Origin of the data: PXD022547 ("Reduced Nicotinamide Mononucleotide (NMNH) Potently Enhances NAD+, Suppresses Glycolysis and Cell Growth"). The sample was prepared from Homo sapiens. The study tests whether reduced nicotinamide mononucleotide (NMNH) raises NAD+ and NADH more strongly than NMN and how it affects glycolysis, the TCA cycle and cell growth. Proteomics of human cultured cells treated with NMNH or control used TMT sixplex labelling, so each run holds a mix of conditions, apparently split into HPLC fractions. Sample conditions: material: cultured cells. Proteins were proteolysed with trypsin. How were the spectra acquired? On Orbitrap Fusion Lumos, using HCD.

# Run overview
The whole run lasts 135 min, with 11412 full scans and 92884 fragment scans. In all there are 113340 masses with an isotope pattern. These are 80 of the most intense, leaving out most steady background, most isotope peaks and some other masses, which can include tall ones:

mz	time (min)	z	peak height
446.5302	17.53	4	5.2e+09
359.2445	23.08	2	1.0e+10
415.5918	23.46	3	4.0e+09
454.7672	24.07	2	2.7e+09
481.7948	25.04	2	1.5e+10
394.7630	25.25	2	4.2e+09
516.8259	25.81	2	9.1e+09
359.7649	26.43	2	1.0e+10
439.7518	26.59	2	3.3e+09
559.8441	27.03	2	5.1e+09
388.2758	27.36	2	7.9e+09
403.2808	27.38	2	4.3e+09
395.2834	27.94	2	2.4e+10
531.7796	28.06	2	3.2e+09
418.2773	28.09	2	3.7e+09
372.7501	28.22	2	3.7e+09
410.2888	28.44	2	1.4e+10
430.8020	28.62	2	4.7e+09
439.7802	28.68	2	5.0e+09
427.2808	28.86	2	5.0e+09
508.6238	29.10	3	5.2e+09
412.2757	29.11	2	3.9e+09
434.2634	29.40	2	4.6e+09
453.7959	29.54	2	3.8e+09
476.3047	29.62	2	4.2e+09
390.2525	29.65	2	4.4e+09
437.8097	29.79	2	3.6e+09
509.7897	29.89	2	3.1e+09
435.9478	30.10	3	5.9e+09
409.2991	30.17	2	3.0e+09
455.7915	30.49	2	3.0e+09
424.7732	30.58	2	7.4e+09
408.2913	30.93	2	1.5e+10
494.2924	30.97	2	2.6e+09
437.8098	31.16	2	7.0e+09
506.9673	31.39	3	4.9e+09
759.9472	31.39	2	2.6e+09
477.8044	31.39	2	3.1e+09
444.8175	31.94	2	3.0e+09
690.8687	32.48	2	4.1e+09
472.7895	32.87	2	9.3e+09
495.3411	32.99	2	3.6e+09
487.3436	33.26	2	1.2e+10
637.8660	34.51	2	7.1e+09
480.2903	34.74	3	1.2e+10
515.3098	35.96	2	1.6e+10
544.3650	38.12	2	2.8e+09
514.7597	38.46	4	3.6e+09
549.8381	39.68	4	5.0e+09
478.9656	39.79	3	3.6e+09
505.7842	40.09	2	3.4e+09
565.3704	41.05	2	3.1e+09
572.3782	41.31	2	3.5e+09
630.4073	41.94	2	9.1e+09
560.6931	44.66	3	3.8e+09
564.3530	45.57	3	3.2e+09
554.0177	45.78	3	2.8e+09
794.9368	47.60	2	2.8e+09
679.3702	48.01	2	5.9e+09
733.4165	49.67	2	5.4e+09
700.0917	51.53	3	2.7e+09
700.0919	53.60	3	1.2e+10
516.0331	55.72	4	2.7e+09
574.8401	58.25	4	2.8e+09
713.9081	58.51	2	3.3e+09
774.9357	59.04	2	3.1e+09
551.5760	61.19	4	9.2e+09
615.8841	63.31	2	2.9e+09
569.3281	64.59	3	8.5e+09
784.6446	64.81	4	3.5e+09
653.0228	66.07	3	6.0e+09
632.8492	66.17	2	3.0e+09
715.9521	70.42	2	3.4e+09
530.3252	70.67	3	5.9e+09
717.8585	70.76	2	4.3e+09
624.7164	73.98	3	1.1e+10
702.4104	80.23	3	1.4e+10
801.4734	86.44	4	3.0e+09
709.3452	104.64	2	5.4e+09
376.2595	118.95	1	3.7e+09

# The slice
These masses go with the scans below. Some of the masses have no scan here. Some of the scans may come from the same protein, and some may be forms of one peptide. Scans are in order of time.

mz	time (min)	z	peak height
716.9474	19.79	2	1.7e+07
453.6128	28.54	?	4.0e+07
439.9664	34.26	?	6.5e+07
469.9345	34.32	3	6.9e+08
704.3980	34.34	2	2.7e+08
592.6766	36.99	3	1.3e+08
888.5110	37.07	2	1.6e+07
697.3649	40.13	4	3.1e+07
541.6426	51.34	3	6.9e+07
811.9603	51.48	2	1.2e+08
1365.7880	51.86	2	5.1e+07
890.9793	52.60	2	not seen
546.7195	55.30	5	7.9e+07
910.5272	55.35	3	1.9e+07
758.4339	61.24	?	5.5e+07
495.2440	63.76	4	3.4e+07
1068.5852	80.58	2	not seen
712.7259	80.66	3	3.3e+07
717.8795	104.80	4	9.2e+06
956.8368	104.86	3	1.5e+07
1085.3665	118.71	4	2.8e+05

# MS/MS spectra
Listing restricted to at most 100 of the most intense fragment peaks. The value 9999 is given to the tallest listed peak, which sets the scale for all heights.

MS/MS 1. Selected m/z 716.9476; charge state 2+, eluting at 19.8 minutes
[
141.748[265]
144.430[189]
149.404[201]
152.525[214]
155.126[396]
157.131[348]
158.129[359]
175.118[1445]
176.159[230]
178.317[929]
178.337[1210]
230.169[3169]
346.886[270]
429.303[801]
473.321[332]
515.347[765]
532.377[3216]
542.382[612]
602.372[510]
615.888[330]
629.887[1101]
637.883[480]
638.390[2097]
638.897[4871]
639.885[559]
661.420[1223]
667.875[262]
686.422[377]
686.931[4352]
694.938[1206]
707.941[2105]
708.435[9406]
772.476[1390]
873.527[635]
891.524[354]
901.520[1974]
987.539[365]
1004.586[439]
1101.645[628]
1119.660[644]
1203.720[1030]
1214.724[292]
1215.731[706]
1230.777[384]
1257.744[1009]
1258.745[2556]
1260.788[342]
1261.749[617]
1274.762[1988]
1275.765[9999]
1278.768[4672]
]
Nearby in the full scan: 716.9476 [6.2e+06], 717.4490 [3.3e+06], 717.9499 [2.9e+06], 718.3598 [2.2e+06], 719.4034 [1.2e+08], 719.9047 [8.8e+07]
Peak identities: 175.118: y(1), 532.377: y(2), 661.420: y(3), 891.524: y(5), 1004.586: y(6), 429.303: b(2), 542.382: b(3), 772.476: b(5), 901.520: b(6), 629.887: b(7)(2+), 515.347: y(2)-17, 873.527: a(6), 707.941: parent-18(2+), 708.435: parent-17(2+), 230.169: cleaved tag
Best match: [TMT6plex]-KALTEEK[TMT6plex]R
Assignment confidence: 35%
Source protein: Inositol monophosphatase 2 (IMPA2, O14732), if the peptide is right

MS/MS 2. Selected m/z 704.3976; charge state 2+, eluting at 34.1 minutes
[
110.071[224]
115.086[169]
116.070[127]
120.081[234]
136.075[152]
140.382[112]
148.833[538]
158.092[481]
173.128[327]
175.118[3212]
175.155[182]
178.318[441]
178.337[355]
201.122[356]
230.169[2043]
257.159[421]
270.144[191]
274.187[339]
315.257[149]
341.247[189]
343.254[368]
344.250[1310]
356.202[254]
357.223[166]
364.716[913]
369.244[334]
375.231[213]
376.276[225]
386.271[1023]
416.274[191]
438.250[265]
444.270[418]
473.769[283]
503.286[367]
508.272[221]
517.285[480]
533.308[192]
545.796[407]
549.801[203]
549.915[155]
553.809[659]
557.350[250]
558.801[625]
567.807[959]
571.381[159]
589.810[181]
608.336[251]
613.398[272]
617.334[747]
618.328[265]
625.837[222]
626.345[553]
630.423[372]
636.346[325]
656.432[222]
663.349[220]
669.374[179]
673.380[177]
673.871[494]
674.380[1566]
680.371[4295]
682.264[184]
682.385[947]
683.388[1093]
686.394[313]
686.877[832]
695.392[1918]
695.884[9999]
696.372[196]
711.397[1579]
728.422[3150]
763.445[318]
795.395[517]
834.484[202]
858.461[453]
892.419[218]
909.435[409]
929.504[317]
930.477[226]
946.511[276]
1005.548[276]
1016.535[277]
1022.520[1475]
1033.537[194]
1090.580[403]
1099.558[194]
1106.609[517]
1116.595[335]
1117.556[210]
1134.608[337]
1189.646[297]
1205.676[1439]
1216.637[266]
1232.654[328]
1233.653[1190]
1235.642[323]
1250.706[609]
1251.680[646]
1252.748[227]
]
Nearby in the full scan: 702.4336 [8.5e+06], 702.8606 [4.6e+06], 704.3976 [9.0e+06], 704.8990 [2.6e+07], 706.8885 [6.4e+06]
Peak identities: 175.118: y(1), 274.187: y(2), 375.231: y(3), 533.308: y(5), 680.371: y(6), 795.395: y(7), 909.435: y(8), 1022.520: y(9), 386.271: b(1), 613.398: b(3), 728.422: b(4), 438.250: b(5)(2+), 473.769: b(6)(2+), 517.285: b(7)(2+), 1134.608: b(8), 567.807: b(8)(2+), 617.334: b(9)(2+), 158.092: y(1)-17, 257.159: y(2)-17, 357.223: y(3)-18, 663.349: y(6)-17, 892.419: y(8)-17, 711.397: b(4)-17, 858.461: b(5)-17, 929.504: b(6)-17, 1016.535: b(7)-17, 508.272: b(7)-18(2+), 1116.595: b(8)-18, 558.801: b(8)-18(2+), 1216.637: b(9)-17, 608.336: b(9)-18(2+), 1106.609: a(8), 695.392: parent-18(2+), 695.884: parent-17(2+), 173.128: int TV-28, 201.122: int TV, 120.081: imm(F), 230.169: cleaved tag
Best match: [TMT6plex]-RLNDFASTVR
Assignment confidence: 99%
Source protein: Cytochrome c oxidase subunit 5A, mitochondrial (COX5A, P20674)

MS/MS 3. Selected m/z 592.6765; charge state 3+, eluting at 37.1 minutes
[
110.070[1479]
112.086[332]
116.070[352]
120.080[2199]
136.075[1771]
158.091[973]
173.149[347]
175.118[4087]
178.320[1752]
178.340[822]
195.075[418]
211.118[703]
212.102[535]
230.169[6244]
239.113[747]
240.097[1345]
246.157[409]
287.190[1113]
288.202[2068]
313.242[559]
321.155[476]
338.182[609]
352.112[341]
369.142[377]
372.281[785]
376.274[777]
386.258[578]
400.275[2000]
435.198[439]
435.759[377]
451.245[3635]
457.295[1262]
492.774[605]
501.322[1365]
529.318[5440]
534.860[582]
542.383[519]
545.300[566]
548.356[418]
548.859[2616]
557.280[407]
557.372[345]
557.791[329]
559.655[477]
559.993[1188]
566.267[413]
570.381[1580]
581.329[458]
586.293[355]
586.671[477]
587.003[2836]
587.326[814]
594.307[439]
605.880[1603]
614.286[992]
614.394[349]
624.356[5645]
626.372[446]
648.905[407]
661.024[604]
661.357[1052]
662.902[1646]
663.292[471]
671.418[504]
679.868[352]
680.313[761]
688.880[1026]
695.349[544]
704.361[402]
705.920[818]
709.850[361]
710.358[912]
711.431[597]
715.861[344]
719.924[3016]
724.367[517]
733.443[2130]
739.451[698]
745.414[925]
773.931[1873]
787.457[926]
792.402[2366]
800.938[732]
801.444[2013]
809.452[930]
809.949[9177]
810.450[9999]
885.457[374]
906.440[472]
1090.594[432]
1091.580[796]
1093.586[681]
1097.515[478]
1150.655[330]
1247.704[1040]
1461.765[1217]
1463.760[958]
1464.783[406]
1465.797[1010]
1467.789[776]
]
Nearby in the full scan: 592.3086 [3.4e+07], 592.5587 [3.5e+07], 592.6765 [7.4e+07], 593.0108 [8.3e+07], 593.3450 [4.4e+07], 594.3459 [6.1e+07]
Peak identities: 175.118: y(1), 338.182: y(2), 566.267: y(4), 680.313: y(5), 1150.655: y(7), 1247.704: y(8), 624.356: y(8)(2+), 688.880: y(9)(2+), 745.414: y(10)(2+), 287.190: b(1), 400.275: b(2), 529.318: b(3), 626.372: b(4), 739.451: b(5), 548.859: b(6)(2+), 605.880: b(7)(2+), 662.902: b(8)(2+), 719.924: b(9)(2+), 158.091: y(1)-17, 321.155: y(2)-17, 435.198: y(3)-17, 679.868: y(9)-18(2+), 372.281: a(2), 501.322: a(3), 586.671: parent-18(3+), 587.003: parent-17(3+), 112.086: imm(R-17), 136.075: imm(Y), 230.169: cleaved tag
Best match: [TMT6plex]-GLEPLK[TMT6plex]NNNYR
Assignment confidence: 99%
Source protein: Glutamate--cysteine ligase catalytic subunit (GCLC, P48506)

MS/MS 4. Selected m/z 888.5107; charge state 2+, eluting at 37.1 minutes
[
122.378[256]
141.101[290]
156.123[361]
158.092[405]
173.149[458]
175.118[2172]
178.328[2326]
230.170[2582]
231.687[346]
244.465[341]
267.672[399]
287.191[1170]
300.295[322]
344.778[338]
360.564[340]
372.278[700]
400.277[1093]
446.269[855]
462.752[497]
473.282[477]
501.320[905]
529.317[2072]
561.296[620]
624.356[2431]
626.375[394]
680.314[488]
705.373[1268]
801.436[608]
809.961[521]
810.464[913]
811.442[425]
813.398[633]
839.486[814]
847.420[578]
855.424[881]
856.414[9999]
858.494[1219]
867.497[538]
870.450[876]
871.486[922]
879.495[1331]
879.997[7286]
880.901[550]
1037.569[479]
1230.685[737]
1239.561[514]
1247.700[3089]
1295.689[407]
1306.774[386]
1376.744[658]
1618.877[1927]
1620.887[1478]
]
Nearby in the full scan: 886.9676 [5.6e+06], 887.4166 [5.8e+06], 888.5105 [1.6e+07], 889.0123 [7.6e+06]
The same neutral mass as scan 3, at another charge and at about the same time. Recurring here: scan 3's b(1), b(2), b(3), b(4), y(1), y(5), y(8) and y(8)(2+).
Peak identities: 175.118: y(1), 680.314: y(5), 1037.569: y(6), 1247.700: y(8), 624.356: y(8)(2+), 1376.744: y(9), 287.191: b(1), 400.277: b(2), 529.317: b(3), 626.375: b(4), 158.092: y(1)-17, 1230.685: y(8)-17, 1306.774: b(8)-18, 372.278: a(2), 501.320: a(3), 879.997: parent-17(2+), 230.170: cleaved tag
Best match: [TMT6plex]-GLEPLK[TMT6plex]NNNYR
Assignment confidence: 99%
Source protein: Glutamate--cysteine ligase catalytic subunit (GCLC, P48506)

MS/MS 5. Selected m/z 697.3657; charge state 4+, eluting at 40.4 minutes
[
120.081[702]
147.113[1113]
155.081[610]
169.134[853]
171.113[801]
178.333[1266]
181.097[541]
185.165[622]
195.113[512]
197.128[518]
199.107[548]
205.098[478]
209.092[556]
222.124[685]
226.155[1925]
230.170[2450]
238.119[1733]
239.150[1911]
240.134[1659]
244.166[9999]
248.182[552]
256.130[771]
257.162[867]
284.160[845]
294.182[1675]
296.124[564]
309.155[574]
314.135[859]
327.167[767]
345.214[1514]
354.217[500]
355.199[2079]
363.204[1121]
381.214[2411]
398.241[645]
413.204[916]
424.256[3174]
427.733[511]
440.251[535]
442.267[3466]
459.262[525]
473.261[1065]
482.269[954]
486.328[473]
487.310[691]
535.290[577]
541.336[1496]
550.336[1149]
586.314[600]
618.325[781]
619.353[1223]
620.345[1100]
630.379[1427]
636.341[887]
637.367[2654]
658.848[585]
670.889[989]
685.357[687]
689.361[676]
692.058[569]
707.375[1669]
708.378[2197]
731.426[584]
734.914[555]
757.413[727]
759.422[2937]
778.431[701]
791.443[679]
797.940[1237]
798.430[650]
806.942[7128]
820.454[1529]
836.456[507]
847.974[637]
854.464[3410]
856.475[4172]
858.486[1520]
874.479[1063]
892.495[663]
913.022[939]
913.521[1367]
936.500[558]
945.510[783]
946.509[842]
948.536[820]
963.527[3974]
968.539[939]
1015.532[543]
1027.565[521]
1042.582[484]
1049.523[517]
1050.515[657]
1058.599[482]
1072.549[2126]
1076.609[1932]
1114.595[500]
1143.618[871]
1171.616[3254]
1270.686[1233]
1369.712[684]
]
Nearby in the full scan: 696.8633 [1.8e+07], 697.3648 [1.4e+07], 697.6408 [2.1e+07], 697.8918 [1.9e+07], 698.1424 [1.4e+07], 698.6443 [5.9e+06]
Peak identities: -
Best match: unknown

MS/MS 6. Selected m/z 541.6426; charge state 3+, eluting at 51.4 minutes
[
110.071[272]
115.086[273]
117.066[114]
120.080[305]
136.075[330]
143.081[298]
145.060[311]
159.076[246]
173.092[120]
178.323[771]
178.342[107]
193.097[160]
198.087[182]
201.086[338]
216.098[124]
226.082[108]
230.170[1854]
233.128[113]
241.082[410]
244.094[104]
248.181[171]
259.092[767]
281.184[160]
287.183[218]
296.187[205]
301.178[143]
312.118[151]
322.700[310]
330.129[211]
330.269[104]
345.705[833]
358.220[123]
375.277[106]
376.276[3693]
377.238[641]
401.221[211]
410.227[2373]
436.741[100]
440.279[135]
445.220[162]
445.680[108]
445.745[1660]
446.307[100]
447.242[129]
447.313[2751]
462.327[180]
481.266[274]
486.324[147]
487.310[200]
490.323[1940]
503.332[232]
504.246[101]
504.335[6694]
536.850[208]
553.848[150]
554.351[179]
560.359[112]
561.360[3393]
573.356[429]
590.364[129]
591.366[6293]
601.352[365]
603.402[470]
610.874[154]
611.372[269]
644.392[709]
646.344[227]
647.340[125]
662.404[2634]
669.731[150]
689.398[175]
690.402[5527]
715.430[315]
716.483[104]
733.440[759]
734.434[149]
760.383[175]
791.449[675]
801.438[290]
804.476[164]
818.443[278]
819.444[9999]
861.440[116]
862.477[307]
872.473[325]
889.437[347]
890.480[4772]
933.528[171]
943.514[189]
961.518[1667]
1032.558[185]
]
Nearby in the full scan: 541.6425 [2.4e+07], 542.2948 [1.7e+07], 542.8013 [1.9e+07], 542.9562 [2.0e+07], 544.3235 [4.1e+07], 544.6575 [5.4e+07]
Peak identities: 376.276: y(1), 447.313: y(2), 504.335: y(3), 591.366: y(4), 296.187: y(4)(2+), 662.404: y(5), 733.440: y(6), 804.476: y(7), 933.528: y(8), 377.238: b(1), 490.323: b(2), 561.360: b(3), 690.402: b(4), 819.444: b(5), 890.480: b(6), 961.518: b(7), 1032.558: b(8), 486.324: y(3)-18, 487.310: y(3)-17, 573.356: y(4)-18, 287.183: y(4)-18(2+), 644.392: y(5)-18, 322.700: y(5)-18(2+), 715.430: y(6)-18, 358.220: y(6)-18(2+), 801.438: b(5)-18, 872.473: b(6)-18, 943.514: b(7)-18, 462.327: a(2), 791.449: a(5), 115.086: int AA-28, 117.066: int SG-28, 143.081: int AA, 145.060: int SG, 159.076: int AS, 173.092: int AE-28, 198.087: int ASG-18, 201.086: int AE, 216.098: int ASG, 241.082: int EE-18, 259.092: int EE, 312.118: int AEE-18, 330.129: int AEE, 120.080: imm(F), 230.170: cleaved tag
Best match: [TMT6plex]-FIAEEAAASGAK[TMT6plex]
Assignment confidence: 99%
Source protein: Inositol monophosphatase 2 (IMPA2, O14732)

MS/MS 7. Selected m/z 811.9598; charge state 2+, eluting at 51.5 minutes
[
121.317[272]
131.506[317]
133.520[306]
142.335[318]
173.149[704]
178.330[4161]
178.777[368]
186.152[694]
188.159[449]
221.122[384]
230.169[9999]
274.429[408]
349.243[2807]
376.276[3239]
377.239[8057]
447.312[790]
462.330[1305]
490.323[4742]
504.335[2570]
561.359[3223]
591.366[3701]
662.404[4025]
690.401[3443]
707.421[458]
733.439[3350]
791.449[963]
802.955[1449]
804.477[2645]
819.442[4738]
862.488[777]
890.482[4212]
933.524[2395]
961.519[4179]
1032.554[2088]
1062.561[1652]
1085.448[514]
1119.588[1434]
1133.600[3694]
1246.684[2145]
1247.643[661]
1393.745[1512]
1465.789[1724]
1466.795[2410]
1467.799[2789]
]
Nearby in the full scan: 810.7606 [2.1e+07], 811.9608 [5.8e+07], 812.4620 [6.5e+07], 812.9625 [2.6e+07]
Same neutral mass as scan 6, in a different charge state and at about the same time. The peaks in common include that scan's y(1), y(2), y(3), y(4), y(5), y(6), y(7) and y(8).
Peak identities: 376.276: y(1), 447.312: y(2), 504.335: y(3), 591.366: y(4), 662.404: y(5), 733.439: y(6), 804.477: y(7), 933.524: y(8), 1062.561: y(9), 1133.600: y(10), 1246.684: y(11), 377.239: b(1), 490.323: b(2), 561.359: b(3), 690.401: b(4), 819.442: b(5), 890.482: b(6), 961.519: b(7), 1032.554: b(8), 1119.588: b(9), 1247.643: b(11), 349.243: a(1), 462.330: a(2), 791.449: a(5), 862.488: a(6), 802.955: parent-18(2+), 230.169: cleaved tag
Best match: [TMT6plex]-FIAEEAAASGAK[TMT6plex]
Assignment confidence: 99%
Source protein: Inositol monophosphatase 2 (IMPA2, O14732)

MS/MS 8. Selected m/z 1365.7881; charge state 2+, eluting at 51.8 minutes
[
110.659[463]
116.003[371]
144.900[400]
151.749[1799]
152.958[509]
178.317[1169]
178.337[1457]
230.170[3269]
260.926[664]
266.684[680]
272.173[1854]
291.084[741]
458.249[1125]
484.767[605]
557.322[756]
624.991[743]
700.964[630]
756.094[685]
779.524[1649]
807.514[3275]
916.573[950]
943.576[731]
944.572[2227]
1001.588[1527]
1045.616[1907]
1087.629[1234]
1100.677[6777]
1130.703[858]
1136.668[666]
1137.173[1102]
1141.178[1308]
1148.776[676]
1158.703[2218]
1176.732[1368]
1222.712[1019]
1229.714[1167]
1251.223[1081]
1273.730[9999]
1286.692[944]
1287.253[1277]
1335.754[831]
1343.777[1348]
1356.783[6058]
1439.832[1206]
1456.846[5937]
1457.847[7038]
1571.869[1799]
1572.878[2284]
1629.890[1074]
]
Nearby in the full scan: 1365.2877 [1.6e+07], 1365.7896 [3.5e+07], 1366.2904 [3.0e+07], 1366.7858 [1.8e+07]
Peak identities: 272.173: y(2), 458.249: y(3), 557.322: y(4), 1100.677: y(7), 1456.846: y(10), 1571.869: y(11), 807.514: b(3), 944.572: b(4), 1045.616: b(5), 1158.703: b(6), 1273.730: b(7), 1629.890: b(10), 1136.668: b(14)(2+), 1229.714: b(15)(2+), 1439.832: y(10)-17, 779.524: a(3), 916.573: a(4), 1130.703: a(6), 1356.783: parent-17(2+), 230.170: cleaved tag, 1137.173: b(14)(2+) 13C, 1457.847: y(10) 13C, 1572.878: y(11) 13C
Best match: [TMT6plex]-GYK[TMT6plex]HTLN[Deamidated]QIDSVK[TMT6plex]VWPR as its M+1 isotope
Assignment confidence: 90%
Source protein: Alpha-2-HS-glycoprotein (AHSG, P12763, Bos taurus), a common contaminant

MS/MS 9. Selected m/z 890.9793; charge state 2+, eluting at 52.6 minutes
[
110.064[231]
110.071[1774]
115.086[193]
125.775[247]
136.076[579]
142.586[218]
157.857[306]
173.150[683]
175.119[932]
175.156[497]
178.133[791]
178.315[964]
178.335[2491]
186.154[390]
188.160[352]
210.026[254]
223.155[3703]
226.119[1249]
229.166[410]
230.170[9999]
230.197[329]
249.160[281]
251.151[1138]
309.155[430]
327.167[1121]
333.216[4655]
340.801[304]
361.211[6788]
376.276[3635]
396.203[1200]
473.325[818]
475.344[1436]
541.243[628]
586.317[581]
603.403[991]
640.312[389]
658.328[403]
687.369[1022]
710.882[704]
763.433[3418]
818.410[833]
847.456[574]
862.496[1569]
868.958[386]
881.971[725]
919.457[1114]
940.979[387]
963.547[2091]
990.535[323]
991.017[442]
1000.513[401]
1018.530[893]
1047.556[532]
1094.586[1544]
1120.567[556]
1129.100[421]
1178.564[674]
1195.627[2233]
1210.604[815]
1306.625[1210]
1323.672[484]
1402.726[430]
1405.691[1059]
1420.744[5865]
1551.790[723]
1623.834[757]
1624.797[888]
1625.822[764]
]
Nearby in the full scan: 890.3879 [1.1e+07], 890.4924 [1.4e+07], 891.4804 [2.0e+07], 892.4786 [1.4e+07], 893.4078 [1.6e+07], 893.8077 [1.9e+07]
Peak identities: 376.276: y(1), 475.344: y(2), 603.403: y(3), 763.433: y(4), 862.496: y(5), 963.547: y(6), 1094.586: y(7), 1195.627: y(8), 1323.672: y(9), 1420.744: y(10), 710.882: y(10)(2+), 361.211: b(1), 586.317: b(3), 687.369: b(4), 818.410: b(5), 919.457: b(6), 1018.530: b(7), 1178.564: b(8), 1306.625: b(9), 1405.691: b(10), 1402.726: y(10)-18, 1000.513: b(7)-18, 333.216: a(1), 990.535: a(7), 881.971: parent-18(2+), 226.119: int PQ, 309.155: int PQT-18, 327.167: int PQT, 230.170: cleaved tag
Best match: [TMT6plex]-MPQTMTVC[Carbamidomethyl]QVK[TMT6plex]
Assignment confidence: 99%
Source protein: 5'-3' exoribonuclease 1 (XRN1, Q8IZH2)

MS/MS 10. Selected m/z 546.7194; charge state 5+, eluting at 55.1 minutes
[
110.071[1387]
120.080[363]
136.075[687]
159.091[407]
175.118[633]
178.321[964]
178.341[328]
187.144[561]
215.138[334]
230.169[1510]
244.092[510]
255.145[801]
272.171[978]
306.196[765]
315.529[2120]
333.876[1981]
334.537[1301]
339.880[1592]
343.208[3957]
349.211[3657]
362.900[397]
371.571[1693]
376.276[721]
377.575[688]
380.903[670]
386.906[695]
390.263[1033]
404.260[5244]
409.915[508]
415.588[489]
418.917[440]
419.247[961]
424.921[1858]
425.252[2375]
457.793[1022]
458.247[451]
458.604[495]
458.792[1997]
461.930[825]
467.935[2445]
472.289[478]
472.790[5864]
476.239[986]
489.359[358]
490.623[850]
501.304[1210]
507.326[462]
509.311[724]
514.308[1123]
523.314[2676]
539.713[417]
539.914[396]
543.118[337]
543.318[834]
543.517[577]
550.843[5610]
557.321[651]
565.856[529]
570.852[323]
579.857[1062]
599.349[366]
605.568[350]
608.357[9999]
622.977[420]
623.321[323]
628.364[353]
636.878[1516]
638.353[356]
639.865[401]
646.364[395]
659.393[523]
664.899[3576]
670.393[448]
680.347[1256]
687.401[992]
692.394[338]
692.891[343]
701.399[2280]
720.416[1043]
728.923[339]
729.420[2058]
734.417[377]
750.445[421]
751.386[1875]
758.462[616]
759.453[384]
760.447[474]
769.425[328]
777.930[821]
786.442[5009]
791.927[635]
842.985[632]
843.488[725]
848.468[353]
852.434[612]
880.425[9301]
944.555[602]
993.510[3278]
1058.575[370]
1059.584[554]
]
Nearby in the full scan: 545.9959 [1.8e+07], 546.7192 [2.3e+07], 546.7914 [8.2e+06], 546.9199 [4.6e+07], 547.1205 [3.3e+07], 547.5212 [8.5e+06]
Peak identities: 175.118: y(1), 272.171: y(2), 458.247: y(3), 557.321: y(4), 457.793: y(5)(2+), 507.326: y(6)(2+), 550.843: y(7)(2+), 608.357: y(8)(2+), 664.899: y(9)(2+), 729.420: y(10)(2+), 786.442: y(11)(2+), 842.985: y(12)(2+), 404.260: b(3)(2+), 472.790: b(4)(2+), 315.529: b(4)(3+), 523.314: b(5)(2+), 349.211: b(5)(3+), 579.857: b(6)(2+), 386.906: b(6)(3+), 636.878: b(7)(2+), 424.921: b(7)(3+), 701.399: b(8)(2+), 467.935: b(8)(3+), 255.145: y(2)-17, 599.349: y(8)-18(2+), 720.416: y(10)-18(2+), 777.930: y(11)-17(2+), 514.308: b(5)-18(2+), 570.852: b(6)-18(2+), 628.364: b(7)-17(2+), 692.394: b(8)-18(2+), 692.891: b(8)-17(2+), 543.118: parent-18(5+), 543.318: parent-17(5+), 187.144: int TL-28, 215.138: int TL, 244.092: int NQ[Deamidated], 659.393: int DSVK[TMT6plex], 110.071: imm(H), 136.075: imm(Y), 159.091: imm(W), 230.169: cleaved tag, 425.252: b(7)(3+) 13C, 543.517: parent-17(5+) 13C, 843.488: y(12)(2+) 13C
Best match: [TMT6plex]-GYK[TMT6plex]HTLNQ[Deamidated]IDSVK[TMT6plex]VWPR
Assignment confidence: 90%
Competing matches: [TMT6plex]-GYK[TMT6plex]HTLN[Deamidated]QIDSVK[TMT6plex]VWPR - 5%
Same sequence; the site is what is uncertain.
Source protein: Alpha-2-HS-glycoprotein (AHSG, P12763, Bos taurus), a common contaminant

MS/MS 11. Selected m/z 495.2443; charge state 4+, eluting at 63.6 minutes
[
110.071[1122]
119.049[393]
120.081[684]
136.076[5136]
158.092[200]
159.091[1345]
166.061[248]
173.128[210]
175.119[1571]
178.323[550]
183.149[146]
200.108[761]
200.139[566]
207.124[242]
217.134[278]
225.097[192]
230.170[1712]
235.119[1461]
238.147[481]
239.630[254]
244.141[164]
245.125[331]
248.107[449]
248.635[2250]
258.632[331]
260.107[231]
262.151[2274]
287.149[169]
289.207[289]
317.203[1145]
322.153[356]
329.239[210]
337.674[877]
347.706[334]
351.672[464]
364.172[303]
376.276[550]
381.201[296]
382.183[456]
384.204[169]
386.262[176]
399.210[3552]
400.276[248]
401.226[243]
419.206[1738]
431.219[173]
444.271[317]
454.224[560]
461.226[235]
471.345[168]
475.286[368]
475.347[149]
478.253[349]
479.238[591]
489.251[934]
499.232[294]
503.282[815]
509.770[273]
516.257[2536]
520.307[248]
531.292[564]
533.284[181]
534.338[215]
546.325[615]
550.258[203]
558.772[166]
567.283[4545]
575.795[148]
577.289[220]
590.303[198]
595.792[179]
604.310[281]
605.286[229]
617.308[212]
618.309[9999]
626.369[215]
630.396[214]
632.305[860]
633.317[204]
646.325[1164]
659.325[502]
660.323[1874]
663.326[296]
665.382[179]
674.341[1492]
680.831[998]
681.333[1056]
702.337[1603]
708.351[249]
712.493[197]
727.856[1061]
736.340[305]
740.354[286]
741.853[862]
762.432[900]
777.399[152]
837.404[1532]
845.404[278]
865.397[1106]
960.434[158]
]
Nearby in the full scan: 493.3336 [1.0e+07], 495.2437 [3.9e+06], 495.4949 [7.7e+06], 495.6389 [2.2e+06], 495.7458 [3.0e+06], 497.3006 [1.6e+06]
Peak identities: -
Best match: unknown

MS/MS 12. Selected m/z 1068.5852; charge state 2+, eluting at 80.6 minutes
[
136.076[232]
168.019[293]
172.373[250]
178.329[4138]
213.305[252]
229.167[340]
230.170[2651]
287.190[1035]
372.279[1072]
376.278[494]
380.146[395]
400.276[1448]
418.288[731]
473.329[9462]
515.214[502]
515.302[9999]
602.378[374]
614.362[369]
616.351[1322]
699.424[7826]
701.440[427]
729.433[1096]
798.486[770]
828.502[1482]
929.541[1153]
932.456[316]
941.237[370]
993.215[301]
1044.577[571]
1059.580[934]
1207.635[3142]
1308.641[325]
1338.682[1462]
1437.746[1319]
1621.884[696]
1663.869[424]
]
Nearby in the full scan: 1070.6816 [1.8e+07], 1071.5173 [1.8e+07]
Peak identities: 376.278: y(1), 473.329: y(2), 602.378: y(3), 699.424: y(4), 798.486: y(5), 1044.577: y(7), 1621.884: y(12), 287.190: b(1), 400.276: b(2), 515.302: b(3), 616.351: b(4), 729.433: b(5), 828.502: b(6), 929.541: b(7), 1207.635: b(9), 1338.682: b(10), 1437.746: b(11), 1663.869: b(13), 372.279: a(2), 701.440: a(5), 1059.580: parent-18(2+), 380.146: int TYD, 136.076: imm(Y), 230.170: cleaved tag
Best match: [TMT6plex]-GIN[Deamidated]TLVTYDMVPEPK[TMT6plex]
Assignment confidence: 99%
Source protein: Cytochrome c oxidase subunit 5A, mitochondrial (COX5A, P20674)

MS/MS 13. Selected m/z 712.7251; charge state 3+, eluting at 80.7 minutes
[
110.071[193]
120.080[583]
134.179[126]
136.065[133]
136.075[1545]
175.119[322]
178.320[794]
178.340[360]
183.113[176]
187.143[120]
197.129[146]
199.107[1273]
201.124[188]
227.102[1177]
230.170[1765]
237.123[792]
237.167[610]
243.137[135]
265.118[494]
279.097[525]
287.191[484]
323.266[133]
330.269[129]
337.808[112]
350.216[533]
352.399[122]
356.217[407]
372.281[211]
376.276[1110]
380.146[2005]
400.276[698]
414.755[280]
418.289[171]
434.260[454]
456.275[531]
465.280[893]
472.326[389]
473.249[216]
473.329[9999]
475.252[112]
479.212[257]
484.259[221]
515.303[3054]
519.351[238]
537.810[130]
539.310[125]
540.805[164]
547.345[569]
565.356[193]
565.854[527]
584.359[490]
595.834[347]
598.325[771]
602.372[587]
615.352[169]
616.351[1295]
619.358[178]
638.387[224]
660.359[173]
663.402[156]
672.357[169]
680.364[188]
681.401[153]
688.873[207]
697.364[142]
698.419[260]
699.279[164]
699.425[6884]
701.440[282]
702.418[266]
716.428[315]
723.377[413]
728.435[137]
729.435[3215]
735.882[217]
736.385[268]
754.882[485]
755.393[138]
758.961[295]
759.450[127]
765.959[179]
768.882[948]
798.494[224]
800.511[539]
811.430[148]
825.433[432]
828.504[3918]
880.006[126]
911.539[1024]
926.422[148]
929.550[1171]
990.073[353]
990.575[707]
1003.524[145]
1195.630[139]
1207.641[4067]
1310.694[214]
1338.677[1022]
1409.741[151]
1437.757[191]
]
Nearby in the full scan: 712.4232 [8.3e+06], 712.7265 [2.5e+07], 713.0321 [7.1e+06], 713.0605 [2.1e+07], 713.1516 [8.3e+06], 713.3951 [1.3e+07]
Same neutral mass as scan 12, at another charge and at about the same time. Recurring here: scan 12's b(9), b(10), b(11), y(1), y(2), y(3), y(4) and y(5).
Peak identities: 376.276: y(1), 473.329: y(2), 237.167: y(2)(2+), 602.372: y(3), 699.425: y(4), 350.216: y(4)(2+), 798.494: y(5), 287.191: b(1), 400.276: b(2), 515.303: b(3), 616.351: b(4), 729.435: b(5), 828.504: b(6), 929.550: b(7), 1207.641: b(9), 1338.677: b(10), 1437.757: b(11), 584.359: y(3)-18, 911.539: b(7)-18, 372.281: a(2), 701.440: a(5), 800.511: a(6), 1310.694: a(10), 183.113: int VT-18, 197.129: int VP, 199.107: int PE-28, 201.124: int VT, 227.102: int PE, 237.123: int TY-28, 265.118: int TY, 279.097: int YD, 380.146: int TYD, 479.212: int VTYD, 136.075: imm(Y), 230.170: cleaved tag
Best match: [TMT6plex]-GIN[Deamidated]TLVTYDMVPEPK[TMT6plex]
Assignment confidence: 99%
Source protein: Cytochrome c oxidase subunit 5A, mitochondrial (COX5A, P20674)

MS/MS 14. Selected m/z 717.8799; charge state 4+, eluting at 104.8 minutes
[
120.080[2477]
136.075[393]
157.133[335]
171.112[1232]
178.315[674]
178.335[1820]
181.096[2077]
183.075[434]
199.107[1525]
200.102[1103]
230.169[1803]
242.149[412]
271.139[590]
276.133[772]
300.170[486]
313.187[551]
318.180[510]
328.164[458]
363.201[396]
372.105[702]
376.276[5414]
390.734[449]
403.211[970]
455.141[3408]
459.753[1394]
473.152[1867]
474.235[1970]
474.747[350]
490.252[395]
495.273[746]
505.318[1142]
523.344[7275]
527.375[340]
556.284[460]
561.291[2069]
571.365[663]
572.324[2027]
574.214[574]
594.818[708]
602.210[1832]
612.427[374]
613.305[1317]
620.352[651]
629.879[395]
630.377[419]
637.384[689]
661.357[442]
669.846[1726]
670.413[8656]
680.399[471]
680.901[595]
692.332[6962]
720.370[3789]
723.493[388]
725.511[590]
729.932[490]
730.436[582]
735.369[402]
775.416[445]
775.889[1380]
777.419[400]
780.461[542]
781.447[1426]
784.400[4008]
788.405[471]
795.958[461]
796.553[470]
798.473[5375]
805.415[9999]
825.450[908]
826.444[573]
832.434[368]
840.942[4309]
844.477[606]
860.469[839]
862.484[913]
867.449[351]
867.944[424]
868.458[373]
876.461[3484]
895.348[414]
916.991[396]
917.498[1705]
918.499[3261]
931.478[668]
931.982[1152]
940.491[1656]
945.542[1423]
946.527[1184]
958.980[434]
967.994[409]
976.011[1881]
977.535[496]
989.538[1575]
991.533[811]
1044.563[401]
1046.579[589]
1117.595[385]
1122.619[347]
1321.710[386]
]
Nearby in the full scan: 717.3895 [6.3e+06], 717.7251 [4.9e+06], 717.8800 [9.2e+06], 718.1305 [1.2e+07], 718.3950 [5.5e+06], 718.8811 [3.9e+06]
Peak identities: 376.276: y(1), 505.318: y(2), 735.369: y(4), 474.747: y(6)(2+), 556.284: y(7)(2+), 613.305: y(8)(2+), 669.846: y(9)(2+), 720.370: y(10)(2+), 784.400: y(11)(2+), 840.942: y(12)(2+), 876.461: y(13)(2+), 940.491: y(14)(2+), 976.011: y(15)(2+), 490.252: b(2), 561.291: b(3), 692.332: b(4), 805.415: b(5), 918.499: b(6), 989.538: b(7), 1117.595: b(8), 775.889: y(11)-17(2+), 832.434: y(12)-17(2+), 867.449: y(13)-18(2+), 867.944: y(13)-17(2+), 931.982: y(14)-17(2+), 777.419: a(5), 200.102: int AQ, 242.149: int LQ, 271.139: int AQA, 313.187: int IAQ, 136.075: imm(Y), 230.169: cleaved tag
Best match: [TMT6plex]-EMAMLIAQALQTINYGRDDEK[TMT6plex]
Assignment confidence: 99%
Source protein: Inositol monophosphatase 2 (IMPA2, O14732)

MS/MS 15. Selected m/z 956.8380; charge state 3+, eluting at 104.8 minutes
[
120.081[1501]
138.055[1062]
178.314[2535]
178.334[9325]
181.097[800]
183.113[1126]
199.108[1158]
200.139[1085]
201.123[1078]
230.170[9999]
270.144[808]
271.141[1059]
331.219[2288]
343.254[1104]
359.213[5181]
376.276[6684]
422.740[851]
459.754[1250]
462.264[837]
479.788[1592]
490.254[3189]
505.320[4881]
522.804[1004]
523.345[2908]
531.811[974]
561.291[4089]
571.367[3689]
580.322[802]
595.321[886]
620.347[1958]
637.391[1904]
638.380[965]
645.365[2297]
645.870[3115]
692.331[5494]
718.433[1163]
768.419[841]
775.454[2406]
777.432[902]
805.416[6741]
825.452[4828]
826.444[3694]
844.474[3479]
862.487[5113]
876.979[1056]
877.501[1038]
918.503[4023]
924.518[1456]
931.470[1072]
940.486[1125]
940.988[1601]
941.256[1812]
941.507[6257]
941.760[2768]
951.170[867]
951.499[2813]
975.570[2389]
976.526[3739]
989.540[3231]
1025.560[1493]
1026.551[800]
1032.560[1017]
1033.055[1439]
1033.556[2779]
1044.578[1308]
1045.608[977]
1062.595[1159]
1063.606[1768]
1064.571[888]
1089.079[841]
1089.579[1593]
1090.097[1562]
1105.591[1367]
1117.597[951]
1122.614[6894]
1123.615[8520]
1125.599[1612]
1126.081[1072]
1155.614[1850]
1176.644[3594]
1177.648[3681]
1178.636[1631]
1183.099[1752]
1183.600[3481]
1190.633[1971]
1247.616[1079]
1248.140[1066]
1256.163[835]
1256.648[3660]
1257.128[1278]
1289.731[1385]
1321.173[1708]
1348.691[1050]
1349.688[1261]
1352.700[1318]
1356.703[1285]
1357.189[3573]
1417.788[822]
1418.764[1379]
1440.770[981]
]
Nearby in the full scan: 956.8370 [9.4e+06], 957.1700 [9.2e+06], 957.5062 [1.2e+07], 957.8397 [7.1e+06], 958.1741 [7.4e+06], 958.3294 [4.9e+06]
Same neutral mass as scan 14, at another charge and at about the same time. Recurring here: scan 14's b(4), b(5), b(6), b(7), b(8), y(1), y(2) and y(14)(2+).
Peak identities: 376.276: y(1), 505.320: y(2), 620.347: y(3), 940.486: y(14)(2+), 1032.560: y(16)(2+), 359.213: b(1), 490.254: b(2), 561.291: b(3), 692.331: b(4), 805.416: b(5), 918.503: b(6), 989.540: b(7), 1117.597: b(8), 931.470: y(6)-17, 331.219: a(1), 462.264: a(2), 951.170: parent-17(3+), 271.141: int AQA, 230.170: cleaved tag, 940.988: y(14)(2+) 13C, 951.499: parent-17(3+) 13C, 1033.055: y(16)(2+) 13C, 1033.556: y(16)(2+) 13C2
Best match: [TMT6plex]-EMAMLIAQALQTINYGRDDEK[TMT6plex]
Assignment confidence: 99%
Source protein: Inositol monophosphatase 2 (IMPA2, O14732)

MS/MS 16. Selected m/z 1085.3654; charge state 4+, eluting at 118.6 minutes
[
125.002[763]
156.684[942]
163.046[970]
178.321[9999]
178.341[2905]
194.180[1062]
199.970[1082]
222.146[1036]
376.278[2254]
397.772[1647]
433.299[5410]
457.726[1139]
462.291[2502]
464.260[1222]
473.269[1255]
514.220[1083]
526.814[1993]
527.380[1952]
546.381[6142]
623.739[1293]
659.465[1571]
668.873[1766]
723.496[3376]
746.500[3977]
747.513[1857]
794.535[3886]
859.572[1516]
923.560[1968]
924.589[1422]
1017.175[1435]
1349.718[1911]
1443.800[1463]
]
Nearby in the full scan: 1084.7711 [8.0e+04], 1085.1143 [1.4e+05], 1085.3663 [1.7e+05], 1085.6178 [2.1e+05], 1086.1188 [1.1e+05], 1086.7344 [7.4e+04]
Peak identities: -
Best match: no confident match

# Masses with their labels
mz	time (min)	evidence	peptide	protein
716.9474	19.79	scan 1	[TMT6plex]-KALTEEK[TMT6plex]R (only a guess)	IMPA2, if the peptide is right
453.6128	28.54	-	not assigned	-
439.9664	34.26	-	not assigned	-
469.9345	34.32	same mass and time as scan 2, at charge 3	[TMT6plex]-RLNDFASTVR	COX5A
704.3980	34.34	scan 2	[TMT6plex]-RLNDFASTVR	COX5A
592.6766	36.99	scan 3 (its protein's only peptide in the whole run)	[TMT6plex]-GLEPLK[TMT6plex]NNNYR	GCLC (rests on one peptide)
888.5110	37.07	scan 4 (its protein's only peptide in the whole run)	[TMT6plex]-GLEPLK[TMT6plex]NNNYR	GCLC (rests on one peptide)
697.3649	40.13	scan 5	not assigned	-
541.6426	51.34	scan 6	[TMT6plex]-FIAEEAAASGAK[TMT6plex]	IMPA2
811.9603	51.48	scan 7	[TMT6plex]-FIAEEAAASGAK[TMT6plex]	IMPA2
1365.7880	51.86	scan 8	[TMT6plex]-GYK[TMT6plex]HTLN[Deamidated]QIDSVK[TMT6plex]VWPR as its M+1 isotope	AHSG of Bos taurus, a contaminant
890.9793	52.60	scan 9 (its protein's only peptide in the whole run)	[TMT6plex]-MPQTMTVC[Carbamidomethyl]QVK[TMT6plex]	XRN1 (rests on one peptide)
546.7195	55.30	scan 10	[TMT6plex]-GYK[TMT6plex]HTLNQ[Deamidated]IDSVK[TMT6plex]VWPR (site uncertain)	AHSG of Bos taurus, a contaminant
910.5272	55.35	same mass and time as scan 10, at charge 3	[TMT6plex]-GYK[TMT6plex]HTLNQ[Deamidated]IDSVK[TMT6plex]VWPR (site uncertain)	AHSG of Bos taurus, a contaminant
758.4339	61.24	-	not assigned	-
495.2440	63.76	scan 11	not assigned	-
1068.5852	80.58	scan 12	[TMT6plex]-GIN[Deamidated]TLVTYDMVPEPK[TMT6plex]	COX5A
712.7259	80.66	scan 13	[TMT6plex]-GIN[Deamidated]TLVTYDMVPEPK[TMT6plex]	COX5A
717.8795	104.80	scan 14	[TMT6plex]-EMAMLIAQALQTINYGRDDEK[TMT6plex]	IMPA2
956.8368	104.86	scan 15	[TMT6plex]-EMAMLIAQALQTINYGRDDEK[TMT6plex]	IMPA2
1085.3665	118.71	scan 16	not assigned	-

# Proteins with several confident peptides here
- Scans 2, 12 and 13: 2 peptides of Cytochrome c oxidase subunit 5A, mitochondrial (COX5A, P20674). These scans cover residues 73-87 and 98-107 of its 150 residues.
- Scans 6, 7, 14 and 15: 2 peptides of Inositol monophosphatase 2 (IMPA2, O14732). These scans cover residues 78-89 and 268-288 of its 288 residues. Scan 1 may belong here too.